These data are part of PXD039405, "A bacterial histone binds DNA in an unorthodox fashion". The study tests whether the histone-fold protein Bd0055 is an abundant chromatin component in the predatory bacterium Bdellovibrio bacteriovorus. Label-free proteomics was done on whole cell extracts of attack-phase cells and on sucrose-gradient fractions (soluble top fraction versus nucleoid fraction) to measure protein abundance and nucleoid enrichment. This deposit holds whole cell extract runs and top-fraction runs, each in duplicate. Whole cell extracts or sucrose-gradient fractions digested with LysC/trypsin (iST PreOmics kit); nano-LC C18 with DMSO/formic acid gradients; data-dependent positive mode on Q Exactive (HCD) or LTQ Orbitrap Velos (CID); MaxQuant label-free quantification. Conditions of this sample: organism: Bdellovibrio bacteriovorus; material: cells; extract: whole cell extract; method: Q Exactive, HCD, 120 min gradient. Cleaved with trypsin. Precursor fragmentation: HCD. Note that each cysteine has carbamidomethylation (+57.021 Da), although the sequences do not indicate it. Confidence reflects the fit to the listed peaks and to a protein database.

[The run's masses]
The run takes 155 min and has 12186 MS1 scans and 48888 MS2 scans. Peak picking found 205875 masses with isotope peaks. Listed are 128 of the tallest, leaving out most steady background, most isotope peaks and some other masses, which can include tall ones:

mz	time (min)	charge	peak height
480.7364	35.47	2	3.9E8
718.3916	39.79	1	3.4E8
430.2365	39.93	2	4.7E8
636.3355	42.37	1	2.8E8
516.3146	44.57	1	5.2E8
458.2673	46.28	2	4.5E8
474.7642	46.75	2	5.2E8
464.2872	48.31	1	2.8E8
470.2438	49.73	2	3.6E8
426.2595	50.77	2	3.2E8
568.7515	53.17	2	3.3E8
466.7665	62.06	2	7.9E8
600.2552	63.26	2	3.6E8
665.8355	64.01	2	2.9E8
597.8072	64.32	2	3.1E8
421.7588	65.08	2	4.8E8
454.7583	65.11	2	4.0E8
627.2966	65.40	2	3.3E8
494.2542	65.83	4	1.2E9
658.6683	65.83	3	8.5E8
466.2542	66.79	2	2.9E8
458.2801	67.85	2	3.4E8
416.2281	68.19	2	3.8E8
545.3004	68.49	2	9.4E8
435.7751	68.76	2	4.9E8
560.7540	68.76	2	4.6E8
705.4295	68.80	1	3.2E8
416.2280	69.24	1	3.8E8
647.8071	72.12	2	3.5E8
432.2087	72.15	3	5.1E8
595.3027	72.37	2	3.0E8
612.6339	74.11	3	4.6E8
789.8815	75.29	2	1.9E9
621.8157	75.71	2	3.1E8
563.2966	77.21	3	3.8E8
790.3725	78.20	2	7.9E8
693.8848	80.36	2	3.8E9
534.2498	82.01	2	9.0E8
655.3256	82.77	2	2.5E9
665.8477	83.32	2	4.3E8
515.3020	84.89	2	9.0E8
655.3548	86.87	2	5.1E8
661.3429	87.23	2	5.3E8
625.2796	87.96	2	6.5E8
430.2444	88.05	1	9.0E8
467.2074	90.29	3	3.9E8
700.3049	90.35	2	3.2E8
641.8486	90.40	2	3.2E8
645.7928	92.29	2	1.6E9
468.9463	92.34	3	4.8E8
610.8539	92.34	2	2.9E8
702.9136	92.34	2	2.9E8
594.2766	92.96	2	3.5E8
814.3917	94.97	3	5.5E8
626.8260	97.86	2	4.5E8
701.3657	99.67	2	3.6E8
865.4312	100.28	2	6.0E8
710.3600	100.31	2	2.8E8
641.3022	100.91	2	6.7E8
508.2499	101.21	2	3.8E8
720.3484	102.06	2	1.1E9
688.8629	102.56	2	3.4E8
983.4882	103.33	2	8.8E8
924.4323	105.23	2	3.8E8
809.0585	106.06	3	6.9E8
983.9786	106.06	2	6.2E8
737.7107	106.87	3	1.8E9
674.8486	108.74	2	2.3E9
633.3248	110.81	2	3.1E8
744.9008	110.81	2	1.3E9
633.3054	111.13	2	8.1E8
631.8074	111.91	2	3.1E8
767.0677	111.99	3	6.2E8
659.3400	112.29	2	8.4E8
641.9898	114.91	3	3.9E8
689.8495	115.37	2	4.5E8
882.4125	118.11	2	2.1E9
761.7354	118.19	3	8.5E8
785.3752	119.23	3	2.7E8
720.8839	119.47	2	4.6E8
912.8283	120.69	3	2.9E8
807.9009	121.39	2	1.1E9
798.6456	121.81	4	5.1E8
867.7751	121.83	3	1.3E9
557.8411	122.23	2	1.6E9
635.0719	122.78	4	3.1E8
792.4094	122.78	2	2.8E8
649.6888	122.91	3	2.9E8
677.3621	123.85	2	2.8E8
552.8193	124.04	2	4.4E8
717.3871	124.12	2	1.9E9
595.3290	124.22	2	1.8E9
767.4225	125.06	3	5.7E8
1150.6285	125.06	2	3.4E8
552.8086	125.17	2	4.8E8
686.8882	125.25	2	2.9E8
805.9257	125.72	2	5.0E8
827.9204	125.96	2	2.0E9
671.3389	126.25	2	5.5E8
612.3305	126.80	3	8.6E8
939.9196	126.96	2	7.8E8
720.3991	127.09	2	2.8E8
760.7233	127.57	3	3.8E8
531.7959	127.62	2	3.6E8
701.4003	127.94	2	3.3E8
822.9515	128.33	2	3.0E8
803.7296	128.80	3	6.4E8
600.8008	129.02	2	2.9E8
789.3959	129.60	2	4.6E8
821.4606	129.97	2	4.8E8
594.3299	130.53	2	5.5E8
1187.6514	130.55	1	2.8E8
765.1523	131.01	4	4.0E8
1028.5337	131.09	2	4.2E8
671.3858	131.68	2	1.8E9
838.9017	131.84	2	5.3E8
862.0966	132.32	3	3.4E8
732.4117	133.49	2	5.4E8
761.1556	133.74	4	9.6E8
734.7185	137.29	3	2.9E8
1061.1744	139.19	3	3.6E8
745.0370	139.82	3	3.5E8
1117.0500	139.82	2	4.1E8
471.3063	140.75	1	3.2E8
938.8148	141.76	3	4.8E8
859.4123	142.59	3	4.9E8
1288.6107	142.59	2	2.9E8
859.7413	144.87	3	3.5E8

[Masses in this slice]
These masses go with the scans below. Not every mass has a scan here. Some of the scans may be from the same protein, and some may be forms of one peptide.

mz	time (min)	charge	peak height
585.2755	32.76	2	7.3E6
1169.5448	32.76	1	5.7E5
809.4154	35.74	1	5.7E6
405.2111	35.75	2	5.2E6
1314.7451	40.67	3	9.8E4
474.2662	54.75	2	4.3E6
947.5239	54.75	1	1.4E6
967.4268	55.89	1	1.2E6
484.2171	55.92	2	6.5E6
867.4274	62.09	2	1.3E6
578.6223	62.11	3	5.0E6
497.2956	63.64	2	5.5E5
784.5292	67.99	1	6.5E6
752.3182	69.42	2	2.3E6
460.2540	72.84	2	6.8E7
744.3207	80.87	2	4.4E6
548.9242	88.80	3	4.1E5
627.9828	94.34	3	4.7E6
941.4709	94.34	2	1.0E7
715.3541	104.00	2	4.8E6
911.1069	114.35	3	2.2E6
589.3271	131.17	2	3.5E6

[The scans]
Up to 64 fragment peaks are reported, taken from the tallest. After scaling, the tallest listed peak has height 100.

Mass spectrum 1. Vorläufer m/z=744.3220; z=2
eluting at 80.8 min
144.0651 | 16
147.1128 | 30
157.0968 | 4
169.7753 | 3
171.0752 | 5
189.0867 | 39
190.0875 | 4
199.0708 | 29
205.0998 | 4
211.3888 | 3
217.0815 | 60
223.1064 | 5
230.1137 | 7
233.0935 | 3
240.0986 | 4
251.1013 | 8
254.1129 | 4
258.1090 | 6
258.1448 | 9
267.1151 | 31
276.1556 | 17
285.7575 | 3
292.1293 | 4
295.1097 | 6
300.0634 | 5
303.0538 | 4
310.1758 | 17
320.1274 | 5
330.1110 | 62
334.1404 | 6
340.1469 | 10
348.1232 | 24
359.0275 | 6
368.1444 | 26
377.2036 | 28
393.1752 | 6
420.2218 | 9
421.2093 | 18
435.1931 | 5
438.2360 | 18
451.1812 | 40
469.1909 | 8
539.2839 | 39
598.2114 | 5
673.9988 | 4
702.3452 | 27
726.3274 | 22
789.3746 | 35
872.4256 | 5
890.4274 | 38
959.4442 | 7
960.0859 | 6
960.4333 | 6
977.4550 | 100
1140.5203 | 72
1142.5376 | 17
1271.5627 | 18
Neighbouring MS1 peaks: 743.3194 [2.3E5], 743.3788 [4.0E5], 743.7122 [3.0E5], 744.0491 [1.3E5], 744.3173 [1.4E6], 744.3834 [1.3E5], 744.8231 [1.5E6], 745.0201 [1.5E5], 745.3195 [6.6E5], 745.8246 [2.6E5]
Likeliest peptide: DTMYSTSYTQYK - firm, 99%
Protein: Uncharacterized protein (Bd1904, Q6MLV0)
Ion assignments: 147.1128 -> y1; 189.0867 -> a2; 199.0708 -> b2-18; 205.0998 -> internal TM-28; 217.0815 -> b2; 223.1064 -> internal YS-28; 230.1137 -> internal TQ; 233.0935 -> internal TM; 251.1013 -> internal YS; 267.1151 -> internal MY-28; 292.1293 -> internal QY; 295.1097 -> internal MY; 310.1758 -> y2; 320.1274 -> a3; 330.1110 -> b3-18; 348.1232 -> b3; 393.1752 -> internal YTQ; 420.2218 -> y3-18; 421.2093 -> y3-17; 438.2360 -> y3; 539.2839 -> y4; 598.2114 -> b5; 702.3452 -> y5; 789.3746 -> y6; 872.4256 -> y7-18; 890.4274 -> y7; 959.4442 -> y8-18; 960.4333 -> y8-17; 977.4550 -> y8; 1140.5203 -> y9; 1271.5627 -> y10

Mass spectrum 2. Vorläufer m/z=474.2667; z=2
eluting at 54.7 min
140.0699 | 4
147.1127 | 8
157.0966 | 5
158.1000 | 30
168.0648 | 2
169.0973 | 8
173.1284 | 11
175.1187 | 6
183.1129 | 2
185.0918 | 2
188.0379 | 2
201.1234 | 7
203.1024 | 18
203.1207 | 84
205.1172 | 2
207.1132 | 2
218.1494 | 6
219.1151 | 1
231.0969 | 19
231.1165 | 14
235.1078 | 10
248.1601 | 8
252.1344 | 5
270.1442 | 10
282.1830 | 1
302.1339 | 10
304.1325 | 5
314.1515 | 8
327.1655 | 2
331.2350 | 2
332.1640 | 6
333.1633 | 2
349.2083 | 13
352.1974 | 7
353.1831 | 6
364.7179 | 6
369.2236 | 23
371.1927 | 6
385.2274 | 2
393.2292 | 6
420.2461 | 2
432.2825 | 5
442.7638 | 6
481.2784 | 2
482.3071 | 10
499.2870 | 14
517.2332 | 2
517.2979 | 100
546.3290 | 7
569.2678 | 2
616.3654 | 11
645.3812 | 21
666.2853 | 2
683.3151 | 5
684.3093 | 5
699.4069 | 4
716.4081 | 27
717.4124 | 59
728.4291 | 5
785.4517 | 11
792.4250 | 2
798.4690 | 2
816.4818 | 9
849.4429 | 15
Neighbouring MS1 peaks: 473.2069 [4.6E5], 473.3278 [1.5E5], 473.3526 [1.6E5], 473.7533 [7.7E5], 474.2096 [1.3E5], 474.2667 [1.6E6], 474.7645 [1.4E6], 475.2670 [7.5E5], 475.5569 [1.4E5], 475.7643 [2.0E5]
Likeliest peptide: MVTVPATTK - firm, 99%
Protein: Uncharacterized protein (Bd1904, Q6MLV0)
Ion assignments: 147.1127 -> y1; 169.0973 -> internal PA; 173.1284 -> internal VT-28; 183.1129 -> internal VT-18; 185.0918 -> internal TT-18; 201.1234 -> internal VT; 203.1024 -> internal TT; 203.1207 -> a2; 231.1165 -> b2; 248.1601 -> y2; 252.1344 -> internal PAT-18; 270.1442 -> internal PAT; 314.1515 -> b3-18; 332.1640 -> b3; 349.2083 -> y3; 371.1927 -> internal PATT; 420.2461 -> y4; 499.2870 -> y5-18; 517.2979 -> y5; 616.3654 -> y6; 699.4069 -> y7-18; 717.4124 -> y7; 798.4690 -> y8-18; 816.4818 -> y8

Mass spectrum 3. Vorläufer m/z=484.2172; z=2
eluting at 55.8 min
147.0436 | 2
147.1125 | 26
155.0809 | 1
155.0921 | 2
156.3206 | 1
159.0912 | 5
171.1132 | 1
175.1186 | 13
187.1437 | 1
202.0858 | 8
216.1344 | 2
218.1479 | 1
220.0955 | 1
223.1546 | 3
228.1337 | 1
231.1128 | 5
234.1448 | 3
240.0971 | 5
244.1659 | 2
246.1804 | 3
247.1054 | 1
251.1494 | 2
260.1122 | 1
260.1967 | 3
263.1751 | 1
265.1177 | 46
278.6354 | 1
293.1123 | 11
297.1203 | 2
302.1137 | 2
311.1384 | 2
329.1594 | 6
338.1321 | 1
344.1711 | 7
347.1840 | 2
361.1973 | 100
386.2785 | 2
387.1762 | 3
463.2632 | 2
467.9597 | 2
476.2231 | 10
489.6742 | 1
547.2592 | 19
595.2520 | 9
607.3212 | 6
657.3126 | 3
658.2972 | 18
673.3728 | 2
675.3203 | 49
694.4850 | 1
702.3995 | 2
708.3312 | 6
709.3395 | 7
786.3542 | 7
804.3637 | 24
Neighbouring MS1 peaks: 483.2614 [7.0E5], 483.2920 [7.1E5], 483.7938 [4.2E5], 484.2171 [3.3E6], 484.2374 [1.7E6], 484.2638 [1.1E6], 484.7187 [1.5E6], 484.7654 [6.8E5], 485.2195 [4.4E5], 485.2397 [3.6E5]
Likeliest peptide: YEQADWR - firm, 99%
Protein: Uncharacterized protein (Bd1904, Q6MLV0)
Ion assignments: 159.0912 -> W immonium; 175.1186 -> y1; 265.1177 -> a2; 293.1123 -> b2; 302.1137 -> internal DW; 329.1594 -> y5-18^2+; 344.1711 -> y2-17; 361.1973 -> y2; 476.2231 -> y3; 547.2592 -> y4; 657.3126 -> y5-18; 658.2972 -> y5-17; 675.3203 -> y5; 786.3542 -> y6-18; 804.3637 -> y6

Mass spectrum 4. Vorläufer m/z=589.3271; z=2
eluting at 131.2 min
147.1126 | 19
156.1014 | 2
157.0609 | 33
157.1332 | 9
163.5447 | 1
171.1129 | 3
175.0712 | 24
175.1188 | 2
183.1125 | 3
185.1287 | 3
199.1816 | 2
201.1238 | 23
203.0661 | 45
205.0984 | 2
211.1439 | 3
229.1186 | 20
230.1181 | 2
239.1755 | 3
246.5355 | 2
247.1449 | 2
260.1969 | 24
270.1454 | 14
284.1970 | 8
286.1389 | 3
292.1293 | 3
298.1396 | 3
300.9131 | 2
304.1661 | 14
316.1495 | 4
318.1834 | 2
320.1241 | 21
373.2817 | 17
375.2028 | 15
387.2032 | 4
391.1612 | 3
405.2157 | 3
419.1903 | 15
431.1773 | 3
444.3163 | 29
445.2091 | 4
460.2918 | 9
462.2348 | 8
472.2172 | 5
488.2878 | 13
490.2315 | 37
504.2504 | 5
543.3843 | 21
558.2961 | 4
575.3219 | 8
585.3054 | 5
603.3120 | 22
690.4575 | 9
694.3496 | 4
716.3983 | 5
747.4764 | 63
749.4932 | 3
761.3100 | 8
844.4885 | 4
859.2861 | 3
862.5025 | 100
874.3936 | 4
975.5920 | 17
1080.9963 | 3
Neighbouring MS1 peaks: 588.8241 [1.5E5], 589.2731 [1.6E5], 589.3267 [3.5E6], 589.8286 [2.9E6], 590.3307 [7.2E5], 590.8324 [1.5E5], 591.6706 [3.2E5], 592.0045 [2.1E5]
Likeliest peptide: SDIDGFVALLK - firm, 99%
Protein: Low specificity L-threonine aldolase protein (lta, Q6MM36)
Ion assignments: 147.1126 -> y1; 157.1332 -> internal AL-28; 171.1129 -> internal VA; 175.0712 -> a2; 185.1287 -> internal AL; 201.1238 -> internal DI-28; 203.0661 -> b2; 205.0984 -> internal GF; 229.1186 -> internal DI; 247.1449 -> internal FV; 260.1969 -> y2; 284.1970 -> internal VAL; 286.1389 -> internal IDG; 298.1396 -> b3-18; 304.1661 -> internal GFV; 316.1495 -> b3; 318.1834 -> internal FVA; 320.1241 -> internal DGF; 373.2817 -> y3; 375.2028 -> internal GFVA; 419.1903 -> internal DGFV; 431.1773 -> b4; 444.3163 -> y4; 543.3843 -> y5; 690.4575 -> y6; 747.4764 -> y7; 844.4885 -> y8-18; 862.5025 -> y8; 975.5920 -> y9

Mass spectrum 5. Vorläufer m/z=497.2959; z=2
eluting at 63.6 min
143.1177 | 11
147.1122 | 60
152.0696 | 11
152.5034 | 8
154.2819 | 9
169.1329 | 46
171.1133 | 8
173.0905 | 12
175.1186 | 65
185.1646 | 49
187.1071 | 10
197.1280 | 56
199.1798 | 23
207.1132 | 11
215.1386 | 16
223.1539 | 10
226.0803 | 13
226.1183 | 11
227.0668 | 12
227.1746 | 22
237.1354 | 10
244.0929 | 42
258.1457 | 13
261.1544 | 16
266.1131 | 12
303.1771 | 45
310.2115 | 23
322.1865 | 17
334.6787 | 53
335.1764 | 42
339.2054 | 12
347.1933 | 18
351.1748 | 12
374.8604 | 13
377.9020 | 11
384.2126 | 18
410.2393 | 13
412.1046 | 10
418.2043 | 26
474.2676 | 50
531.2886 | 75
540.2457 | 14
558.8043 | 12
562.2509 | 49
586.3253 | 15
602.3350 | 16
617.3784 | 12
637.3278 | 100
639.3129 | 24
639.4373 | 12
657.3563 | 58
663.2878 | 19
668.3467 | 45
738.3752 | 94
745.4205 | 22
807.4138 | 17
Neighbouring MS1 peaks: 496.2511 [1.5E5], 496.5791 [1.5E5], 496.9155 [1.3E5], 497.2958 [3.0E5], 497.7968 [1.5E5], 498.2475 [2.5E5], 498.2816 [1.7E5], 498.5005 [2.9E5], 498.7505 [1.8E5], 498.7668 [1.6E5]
Likeliest peptide: LLVHIDGAR - firm, 99%
Protein: Low specificity L-threonine aldolase protein (lta, Q6MM36)
Ion assignments: 175.1186 -> y1; 199.1798 -> a2; 227.1746 -> b2; 244.0929 -> internal DGA; 303.1771 -> y3; 334.6787 -> y6^2+; 384.2126 -> y7^2+; 410.2393 -> b8^2+; 418.2043 -> y4; 531.2886 -> y5; 668.3467 -> y6

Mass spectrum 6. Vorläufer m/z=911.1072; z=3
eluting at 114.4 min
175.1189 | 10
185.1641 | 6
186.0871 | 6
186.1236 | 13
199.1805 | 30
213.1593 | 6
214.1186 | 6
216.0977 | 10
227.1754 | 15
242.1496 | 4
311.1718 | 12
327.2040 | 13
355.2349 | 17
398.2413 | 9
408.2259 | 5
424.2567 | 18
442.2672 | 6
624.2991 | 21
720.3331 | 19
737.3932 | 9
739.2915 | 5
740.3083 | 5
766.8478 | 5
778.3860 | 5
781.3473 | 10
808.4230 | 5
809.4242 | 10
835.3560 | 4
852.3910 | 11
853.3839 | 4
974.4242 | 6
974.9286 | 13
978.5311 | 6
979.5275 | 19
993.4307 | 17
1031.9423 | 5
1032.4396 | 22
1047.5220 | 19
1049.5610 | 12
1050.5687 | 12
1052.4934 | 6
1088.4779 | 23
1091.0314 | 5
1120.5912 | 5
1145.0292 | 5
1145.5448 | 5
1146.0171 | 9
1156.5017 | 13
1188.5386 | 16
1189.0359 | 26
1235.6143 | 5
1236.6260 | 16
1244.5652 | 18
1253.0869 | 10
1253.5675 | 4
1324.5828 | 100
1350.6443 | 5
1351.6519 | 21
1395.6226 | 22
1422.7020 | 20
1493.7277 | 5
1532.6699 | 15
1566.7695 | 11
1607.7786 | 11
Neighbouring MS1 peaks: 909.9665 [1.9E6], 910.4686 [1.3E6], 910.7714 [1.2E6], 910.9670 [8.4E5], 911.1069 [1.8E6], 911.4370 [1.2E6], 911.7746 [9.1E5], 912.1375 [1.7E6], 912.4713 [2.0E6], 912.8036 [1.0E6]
Likeliest peptide: ILQSILDANTEHAPAYGTDEWTER as its M+1 isotope - firm, 99%
Protein: Low specificity L-threonine aldolase protein (lta, Q6MM36)
Ion assignments: 175.1189 -> y1; 186.0871 -> internal AN; 199.1805 -> a2; 216.0977 -> internal QS; 227.1754 -> b2; 242.1496 -> internal LQ; 355.2349 -> b3; 424.2567 -> b4-18; 442.2672 -> b4; 720.3331 -> y5; 766.8478 -> y13^2+; 835.3560 -> y6; 974.4242 -> y17^2+; 974.9286 -> y17^2+ M+1; 993.4307 -> y8; 1031.9423 -> y18^2+; 1032.4396 -> y18^2+ M+1; 1088.4779 -> y19^2+; 1145.0292 -> y20^2+; 1156.5017 -> y9; 1188.5386 -> y21^2+; 1189.0359 -> y21^2+ M+1; 1324.5828 -> y11; 1395.6226 -> y12; 1532.6699 -> y13

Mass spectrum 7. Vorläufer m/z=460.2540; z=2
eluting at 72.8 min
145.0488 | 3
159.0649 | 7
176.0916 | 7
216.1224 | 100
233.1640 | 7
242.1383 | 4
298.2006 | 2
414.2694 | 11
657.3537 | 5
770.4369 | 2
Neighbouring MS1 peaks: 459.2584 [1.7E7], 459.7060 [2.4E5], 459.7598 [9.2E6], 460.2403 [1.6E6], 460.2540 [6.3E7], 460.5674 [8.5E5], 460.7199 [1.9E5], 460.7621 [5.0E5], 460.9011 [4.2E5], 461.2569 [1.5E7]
Likeliest peptide: no reliable match

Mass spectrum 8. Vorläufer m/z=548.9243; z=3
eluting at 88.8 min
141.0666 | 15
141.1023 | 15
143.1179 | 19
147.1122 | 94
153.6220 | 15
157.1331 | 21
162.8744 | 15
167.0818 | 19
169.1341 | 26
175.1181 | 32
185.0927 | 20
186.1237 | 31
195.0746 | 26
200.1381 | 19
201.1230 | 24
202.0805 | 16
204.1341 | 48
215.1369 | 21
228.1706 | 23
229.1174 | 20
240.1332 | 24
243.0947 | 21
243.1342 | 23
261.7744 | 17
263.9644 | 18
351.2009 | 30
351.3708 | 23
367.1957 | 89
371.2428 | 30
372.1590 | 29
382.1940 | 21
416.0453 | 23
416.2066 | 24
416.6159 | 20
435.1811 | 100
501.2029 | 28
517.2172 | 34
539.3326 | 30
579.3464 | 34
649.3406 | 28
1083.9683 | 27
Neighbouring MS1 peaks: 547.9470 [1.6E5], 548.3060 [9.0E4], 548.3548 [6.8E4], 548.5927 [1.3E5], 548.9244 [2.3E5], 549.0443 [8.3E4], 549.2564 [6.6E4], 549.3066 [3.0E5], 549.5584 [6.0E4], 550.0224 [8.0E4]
Likeliest peptide: unknown

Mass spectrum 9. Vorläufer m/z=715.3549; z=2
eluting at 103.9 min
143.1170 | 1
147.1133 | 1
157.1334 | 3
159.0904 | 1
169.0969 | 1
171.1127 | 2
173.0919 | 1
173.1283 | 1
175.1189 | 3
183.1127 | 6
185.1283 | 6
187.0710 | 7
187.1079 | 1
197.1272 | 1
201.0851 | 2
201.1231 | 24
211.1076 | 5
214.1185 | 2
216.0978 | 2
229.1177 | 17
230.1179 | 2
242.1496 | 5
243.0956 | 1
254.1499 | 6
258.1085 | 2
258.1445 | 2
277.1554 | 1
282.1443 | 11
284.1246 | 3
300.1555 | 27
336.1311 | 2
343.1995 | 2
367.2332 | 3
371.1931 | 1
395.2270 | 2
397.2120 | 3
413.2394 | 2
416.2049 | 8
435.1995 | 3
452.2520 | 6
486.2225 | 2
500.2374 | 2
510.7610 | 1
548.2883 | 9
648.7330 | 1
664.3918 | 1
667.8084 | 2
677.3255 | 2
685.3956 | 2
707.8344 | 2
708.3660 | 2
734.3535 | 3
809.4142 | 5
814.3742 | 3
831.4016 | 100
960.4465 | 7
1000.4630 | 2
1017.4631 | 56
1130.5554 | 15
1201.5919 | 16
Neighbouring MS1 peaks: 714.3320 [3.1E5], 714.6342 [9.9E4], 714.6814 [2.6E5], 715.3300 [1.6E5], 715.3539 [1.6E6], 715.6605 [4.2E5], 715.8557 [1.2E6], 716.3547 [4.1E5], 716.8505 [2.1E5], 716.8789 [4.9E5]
Likeliest peptide: DIAEAVHYINER - good, 90%
Protein: Aldehyde dehydrogenase (AZI85_08615, A0A150WD63)
Ion assignments: 143.1170 -> internal AV-28; 157.1334 -> internal IA-28; 171.1127 -> internal AV; 173.0919 -> internal AE-28; 175.1189 -> y1; 185.1283 -> internal IA; 201.0851 -> internal AE; 201.1231 -> a2; 211.1076 -> b2-18; 229.1177 -> b2; 277.1554 -> internal YI; 282.1443 -> b3-18; 300.1555 -> b3; 371.1931 -> internal AEAV; 416.2049 -> y6^2+; 500.2374 -> b5; 677.3255 -> y5-17; 814.3742 -> y6-17; 831.4016 -> y6; 1130.5554 -> y9; 1201.5919 -> y10

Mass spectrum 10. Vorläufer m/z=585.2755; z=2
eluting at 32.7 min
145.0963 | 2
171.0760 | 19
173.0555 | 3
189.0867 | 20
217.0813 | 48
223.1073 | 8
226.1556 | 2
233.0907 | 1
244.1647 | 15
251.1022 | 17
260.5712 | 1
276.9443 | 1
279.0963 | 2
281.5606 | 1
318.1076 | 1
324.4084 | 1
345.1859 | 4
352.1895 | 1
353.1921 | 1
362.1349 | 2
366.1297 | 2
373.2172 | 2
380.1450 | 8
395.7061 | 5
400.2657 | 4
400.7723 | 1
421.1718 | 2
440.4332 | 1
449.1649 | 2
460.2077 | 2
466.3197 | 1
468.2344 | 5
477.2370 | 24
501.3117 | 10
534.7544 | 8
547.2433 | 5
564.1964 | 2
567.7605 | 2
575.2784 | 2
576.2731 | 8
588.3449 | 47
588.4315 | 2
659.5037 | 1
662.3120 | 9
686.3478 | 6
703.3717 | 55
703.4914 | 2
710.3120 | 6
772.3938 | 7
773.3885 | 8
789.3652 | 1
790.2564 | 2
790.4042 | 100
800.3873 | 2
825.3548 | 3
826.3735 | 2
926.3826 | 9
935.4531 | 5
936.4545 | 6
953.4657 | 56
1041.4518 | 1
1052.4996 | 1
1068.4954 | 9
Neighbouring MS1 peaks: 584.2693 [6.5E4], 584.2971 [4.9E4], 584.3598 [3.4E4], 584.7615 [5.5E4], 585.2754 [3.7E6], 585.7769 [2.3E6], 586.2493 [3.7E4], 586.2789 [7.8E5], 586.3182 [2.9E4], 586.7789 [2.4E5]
Likeliest peptide: TDYSDSTRPK - firm, 99%
Protein: Uncharacterized protein (Bd1904, Q6MLV0)
Ion assignments: 189.0867 -> a2; 217.0813 -> b2; 223.1073 -> internal YS-28; 226.1556 -> y2-18; 233.0907 -> internal YS-18; 244.1647 -> y2; 251.1022 -> internal YS; 279.0963 -> internal DY; 345.1859 -> internal STR; 352.1895 -> y6^2+; 362.1349 -> b3-18; 366.1297 -> internal DYS; 380.1450 -> b3; 395.7061 -> y7^2+; 400.2657 -> y3; 449.1649 -> b4-18; 468.2344 -> y8-18^2+; 477.2370 -> y8^2+; 501.3117 -> y4; 534.7544 -> y9^2+; 564.1964 -> b5-18; 576.2731 -> parent-18^2+; 588.3449 -> y5; 686.3478 -> y6-17; 703.3717 -> y6; 772.3938 -> y7-18; 790.4042 -> y7; 926.3826 -> b8; 935.4531 -> y8-18; 936.4545 -> y8-18 M+1; 953.4657 -> y8; 1068.4954 -> y9

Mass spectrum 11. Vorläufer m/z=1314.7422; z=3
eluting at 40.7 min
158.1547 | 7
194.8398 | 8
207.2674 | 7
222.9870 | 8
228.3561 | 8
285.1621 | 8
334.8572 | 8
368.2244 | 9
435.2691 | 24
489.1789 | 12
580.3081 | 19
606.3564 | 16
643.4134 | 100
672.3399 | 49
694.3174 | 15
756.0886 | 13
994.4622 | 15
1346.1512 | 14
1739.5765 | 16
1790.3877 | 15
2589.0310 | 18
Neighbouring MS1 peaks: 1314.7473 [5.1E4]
Likeliest peptide: no reliable match

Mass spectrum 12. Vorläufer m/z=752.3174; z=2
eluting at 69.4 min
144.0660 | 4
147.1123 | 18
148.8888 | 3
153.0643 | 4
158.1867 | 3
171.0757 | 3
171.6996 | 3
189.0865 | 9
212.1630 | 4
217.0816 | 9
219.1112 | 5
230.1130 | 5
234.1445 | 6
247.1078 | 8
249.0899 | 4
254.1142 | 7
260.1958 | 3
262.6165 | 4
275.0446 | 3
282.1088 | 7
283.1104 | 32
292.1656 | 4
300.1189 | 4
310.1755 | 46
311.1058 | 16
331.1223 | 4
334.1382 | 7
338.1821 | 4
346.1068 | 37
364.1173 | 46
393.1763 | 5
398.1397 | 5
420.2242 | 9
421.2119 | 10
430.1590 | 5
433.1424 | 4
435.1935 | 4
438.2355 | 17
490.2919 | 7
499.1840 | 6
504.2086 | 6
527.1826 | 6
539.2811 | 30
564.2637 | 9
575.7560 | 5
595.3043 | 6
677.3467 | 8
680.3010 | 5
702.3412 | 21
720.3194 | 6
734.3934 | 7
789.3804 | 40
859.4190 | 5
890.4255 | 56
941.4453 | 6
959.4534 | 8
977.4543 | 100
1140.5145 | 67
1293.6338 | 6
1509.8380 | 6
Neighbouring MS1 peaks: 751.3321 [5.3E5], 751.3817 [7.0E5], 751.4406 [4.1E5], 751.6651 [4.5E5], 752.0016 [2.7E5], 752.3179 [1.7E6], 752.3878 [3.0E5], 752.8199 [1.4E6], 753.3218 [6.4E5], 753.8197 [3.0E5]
Relative to scan 1, the neutral mass is about 15.99 Da heavier. Recurring here: scan 1's y2, y3, y4, y5, y6, y7, y8 and y9. Moved by the same mass: scan 1's b3 to 364.1173.
Likeliest peptide: DTM[Oxidation]YSTSYTQYK - firm, 99%
Protein: Uncharacterized protein (Bd1904, Q6MLV0)
Ion assignments: 147.1123 -> y1; 189.0865 -> a2; 217.0816 -> b2; 230.1130 -> internal TQ; 249.0899 -> internal TM[Oxidation]; 283.1104 -> internal M[Oxidation]Y-28; 292.1656 -> y2-18; 300.1189 -> b3-64; 310.1755 -> y2; 311.1058 -> internal M[Oxidation]Y; 346.1068 -> b3-18; 364.1173 -> b3; 393.1763 -> internal YTQ; 398.1397 -> internal M[Oxidation]YS; 420.2242 -> y3-18; 421.2119 -> y3-17; 438.2355 -> y3; 499.1840 -> a4; 527.1826 -> b4; 539.2811 -> y4; 702.3412 -> y5; 720.3194 -> parent-64^2+; 789.3804 -> y6; 890.4255 -> y7; 959.4534 -> y8-18; 977.4543 -> y8; 1140.5145 -> y9
Likely co-fragmented peptide: GDQEIHSLM[Oxidation]DSM[Oxidation]QAISQDSK, charge 3, m/z 751.33; its peaks: 234.1445 -> y2; 430.1590 -> b4; 564.2637 -> y5; 677.3467 -> y6; 680.3010 -> b6

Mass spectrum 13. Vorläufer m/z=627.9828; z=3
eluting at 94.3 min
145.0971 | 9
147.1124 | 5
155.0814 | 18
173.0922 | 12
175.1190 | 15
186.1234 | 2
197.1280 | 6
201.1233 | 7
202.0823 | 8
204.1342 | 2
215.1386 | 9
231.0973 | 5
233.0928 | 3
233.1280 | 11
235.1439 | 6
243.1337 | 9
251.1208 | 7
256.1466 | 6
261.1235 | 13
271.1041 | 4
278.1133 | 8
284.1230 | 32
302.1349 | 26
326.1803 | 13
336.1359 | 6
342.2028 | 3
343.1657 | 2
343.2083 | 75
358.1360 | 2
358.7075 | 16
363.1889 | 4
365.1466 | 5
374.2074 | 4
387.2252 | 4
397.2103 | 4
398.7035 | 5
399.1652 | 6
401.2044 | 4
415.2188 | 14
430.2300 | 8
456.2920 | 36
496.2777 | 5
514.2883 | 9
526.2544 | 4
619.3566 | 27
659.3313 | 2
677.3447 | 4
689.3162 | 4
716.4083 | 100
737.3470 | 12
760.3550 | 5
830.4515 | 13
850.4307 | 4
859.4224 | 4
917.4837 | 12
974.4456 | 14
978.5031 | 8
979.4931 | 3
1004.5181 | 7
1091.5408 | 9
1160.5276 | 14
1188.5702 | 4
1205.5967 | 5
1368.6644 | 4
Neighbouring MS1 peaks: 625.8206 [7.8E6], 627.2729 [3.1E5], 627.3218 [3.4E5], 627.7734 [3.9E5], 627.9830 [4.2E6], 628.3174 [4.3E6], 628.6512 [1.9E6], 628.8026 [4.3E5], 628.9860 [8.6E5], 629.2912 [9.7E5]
Likeliest peptide: ATEIVYNSSSNPYIPAR - firm, 99%
Protein: Uncharacterized protein (Bd1904, Q6MLV0)
Ion assignments: 145.0971 -> a2; 155.0814 -> b2-18; 173.0922 -> b2; 175.1190 -> y1; 202.0823 -> internal NS; 215.1386 -> internal EI-28; 231.0973 -> internal TE; 233.1280 -> internal PY-28; 243.1337 -> internal EI; 261.1235 -> internal PY; 278.1133 -> internal YN; 284.1230 -> b3-18; 302.1349 -> b3; 326.1803 -> y3-17; 342.2028 -> internal EIV; 343.2083 -> y3; 358.7075 -> y6^2+; 365.1466 -> internal YNS; 374.2074 -> internal PYI; 387.2252 -> a4; 397.2103 -> b4-18; 415.2188 -> b4; 456.2920 -> y4; 496.2777 -> b5-18; 514.2883 -> b5; 619.3566 -> y5; 677.3447 -> b6; 716.4083 -> y6; 830.4515 -> y7; 917.4837 -> y8; 1004.5181 -> y9; 1091.5408 -> y10; 1188.5702 -> y11-17; 1205.5967 -> y11; 1368.6644 -> y12

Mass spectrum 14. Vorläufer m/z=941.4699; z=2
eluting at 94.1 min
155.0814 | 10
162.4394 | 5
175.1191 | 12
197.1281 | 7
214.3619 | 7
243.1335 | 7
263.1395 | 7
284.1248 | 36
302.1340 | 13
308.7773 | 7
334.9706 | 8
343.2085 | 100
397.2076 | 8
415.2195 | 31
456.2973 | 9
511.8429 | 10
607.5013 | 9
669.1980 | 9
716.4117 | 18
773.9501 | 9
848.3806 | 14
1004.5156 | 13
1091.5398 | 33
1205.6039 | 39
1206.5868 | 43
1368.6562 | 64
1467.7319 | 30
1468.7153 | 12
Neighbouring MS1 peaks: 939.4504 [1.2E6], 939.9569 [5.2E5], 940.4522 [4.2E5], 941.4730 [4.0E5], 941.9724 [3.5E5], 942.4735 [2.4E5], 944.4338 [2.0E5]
Same neutral mass as scan 13, at another charge and at about the same time. The peaks in common include scan 13's y1, y3, y4, y6, y9, y10, y11 and y12.
Likeliest peptide: ATEIVYNSSSNPYIPAR - firm, 99%
Protein: Uncharacterized protein (Bd1904, Q6MLV0)
Ion assignments: 155.0814 -> b2-18; 175.1191 -> y1; 243.1335 -> internal EI; 263.1395 -> internal VY; 284.1248 -> b3-18; 302.1340 -> b3; 343.2085 -> y3; 397.2076 -> b4-18; 415.2195 -> b4; 456.2973 -> y4; 716.4117 -> y6; 1004.5156 -> y9; 1091.5398 -> y10; 1205.6039 -> y11; 1368.6562 -> y12; 1467.7319 -> y13

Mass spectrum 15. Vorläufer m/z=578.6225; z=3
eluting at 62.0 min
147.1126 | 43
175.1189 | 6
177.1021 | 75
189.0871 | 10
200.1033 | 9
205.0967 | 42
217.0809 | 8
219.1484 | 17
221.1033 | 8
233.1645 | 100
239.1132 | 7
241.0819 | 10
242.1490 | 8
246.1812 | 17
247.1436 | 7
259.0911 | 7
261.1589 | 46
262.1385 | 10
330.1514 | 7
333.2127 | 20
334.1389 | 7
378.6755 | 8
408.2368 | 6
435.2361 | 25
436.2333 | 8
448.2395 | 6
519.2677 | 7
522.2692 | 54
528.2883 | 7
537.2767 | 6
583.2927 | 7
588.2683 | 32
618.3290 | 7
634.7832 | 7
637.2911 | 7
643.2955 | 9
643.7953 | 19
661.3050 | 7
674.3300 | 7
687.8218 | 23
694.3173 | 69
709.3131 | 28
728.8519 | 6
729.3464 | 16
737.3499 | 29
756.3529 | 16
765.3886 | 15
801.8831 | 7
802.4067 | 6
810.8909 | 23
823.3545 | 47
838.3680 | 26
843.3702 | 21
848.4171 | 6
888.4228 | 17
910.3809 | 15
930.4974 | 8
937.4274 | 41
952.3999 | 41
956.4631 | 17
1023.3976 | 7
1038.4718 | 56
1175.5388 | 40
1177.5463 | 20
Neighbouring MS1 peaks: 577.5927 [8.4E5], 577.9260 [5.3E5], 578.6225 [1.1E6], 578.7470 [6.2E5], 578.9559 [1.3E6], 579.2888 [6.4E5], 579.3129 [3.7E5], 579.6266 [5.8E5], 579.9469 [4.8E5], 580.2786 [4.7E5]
Likeliest peptide: IFVAQHTVETCDSVK - firm, 99%
Protein: Uncharacterized protein (Bd1904, Q6MLV0)
Ion assignments: 147.1126 -> y1; 200.1033 -> internal AQ; 219.1484 -> internal FV-28; 221.1033 -> internal HT-18; 233.1645 -> a2; 239.1132 -> internal HT; 246.1812 -> y2; 247.1436 -> internal FV; 261.1589 -> b2; 333.2127 -> y3; 448.2395 -> y4; 588.2683 -> y10^2+; 643.2955 -> y11-18^2+; 643.7953 -> y11-17^2+; 687.8218 -> y12^2+; 709.3131 -> y6; 728.8519 -> y13-17^2+; 737.3499 -> y13^2+; 801.8831 -> y14-18^2+; 810.8909 -> y14^2+; 838.3680 -> y7; 937.4274 -> y8; 1038.4718 -> y9; 1175.5388 -> y10

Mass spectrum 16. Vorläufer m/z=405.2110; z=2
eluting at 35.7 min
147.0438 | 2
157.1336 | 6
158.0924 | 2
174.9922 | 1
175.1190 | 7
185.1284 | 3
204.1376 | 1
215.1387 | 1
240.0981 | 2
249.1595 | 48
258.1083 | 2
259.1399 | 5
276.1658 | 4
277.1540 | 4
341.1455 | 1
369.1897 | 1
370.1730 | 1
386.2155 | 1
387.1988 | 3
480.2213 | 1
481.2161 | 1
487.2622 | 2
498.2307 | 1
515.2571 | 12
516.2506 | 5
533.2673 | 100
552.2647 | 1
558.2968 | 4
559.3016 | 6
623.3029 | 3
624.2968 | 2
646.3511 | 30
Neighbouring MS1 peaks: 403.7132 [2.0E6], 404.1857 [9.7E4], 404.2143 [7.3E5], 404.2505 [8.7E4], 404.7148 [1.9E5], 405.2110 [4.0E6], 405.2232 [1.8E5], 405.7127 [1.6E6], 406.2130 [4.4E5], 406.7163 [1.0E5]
Likeliest peptide: YLSGGGAGK - good, 85%; or something else - speculative, 15%
Protein: Alpha-2-macroglobulin family protein (LMANV2_490014, A0AAQ1P1G5, Leptospira interrogans)
Ion assignments: 204.1376 -> y2; 249.1595 -> a2; 259.1399 -> b2-18; 277.1540 -> b2; 515.2571 -> y7-18; 516.2506 -> y7-17; 533.2673 -> y7; 646.3511 -> y8

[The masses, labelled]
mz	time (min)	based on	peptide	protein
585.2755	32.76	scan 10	TDYSDSTRPK	Uncharacterized protein (Q6MLV0)
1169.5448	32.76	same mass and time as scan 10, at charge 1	TDYSDSTRPK	Uncharacterized protein (Q6MLV0)
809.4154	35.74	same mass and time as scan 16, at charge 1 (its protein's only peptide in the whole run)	YLSGGGAGK	Alpha-2-macroglobulin family protein (A0AAQ1P1G5) (rests on one peptide)
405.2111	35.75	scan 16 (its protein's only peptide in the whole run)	YLSGGGAGK	Alpha-2-macroglobulin family protein (A0AAQ1P1G5) (rests on one peptide)
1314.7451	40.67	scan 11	unassigned	-
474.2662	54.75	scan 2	MVTVPATTK	Uncharacterized protein (Q6MLV0)
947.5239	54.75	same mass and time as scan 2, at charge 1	MVTVPATTK	Uncharacterized protein (Q6MLV0)
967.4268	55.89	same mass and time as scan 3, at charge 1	YEQADWR	Uncharacterized protein (Q6MLV0)
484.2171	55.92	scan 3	YEQADWR	Uncharacterized protein (Q6MLV0)
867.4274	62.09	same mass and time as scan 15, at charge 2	IFVAQHTVETCDSVK	Uncharacterized protein (Q6MLV0)
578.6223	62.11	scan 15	IFVAQHTVETCDSVK	Uncharacterized protein (Q6MLV0)
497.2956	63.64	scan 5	LLVHIDGAR	lta
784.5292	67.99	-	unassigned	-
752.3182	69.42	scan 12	DTM[Oxidation]YSTSYTQYK	Uncharacterized protein (Q6MLV0)
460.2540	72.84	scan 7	unassigned	-
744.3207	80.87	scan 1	DTMYSTSYTQYK	Uncharacterized protein (Q6MLV0)
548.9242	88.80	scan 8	unassigned	-
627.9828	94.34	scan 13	ATEIVYNSSSNPYIPAR	Uncharacterized protein (Q6MLV0)
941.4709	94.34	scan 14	ATEIVYNSSSNPYIPAR	Uncharacterized protein (Q6MLV0)
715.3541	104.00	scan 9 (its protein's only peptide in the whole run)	DIAEAVHYINER	Aldehyde dehydrogenase (A0A150WD63) (rests on one peptide)
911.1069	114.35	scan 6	ILQSILDANTEHAPAYGTDEWTER as its M+1 isotope	lta
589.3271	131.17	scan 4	SDIDGFVALLK	lta

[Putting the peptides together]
- Scans 1, 2, 3, 10, 12, 13, 14 and 15: 6 peptides of Uncharacterized protein (Bd1904, Q6MLV0). These scans cover residues 41-57, 76-100, 108-116 and 147-165 of its 181 residues.
- Scans 4, 5 and 6: 3 peptides of Low specificity L-threonine aldolase protein (lta, Q6MM36). These scans cover residues 17-40, 165-173 and 327-337 of its 341 residues.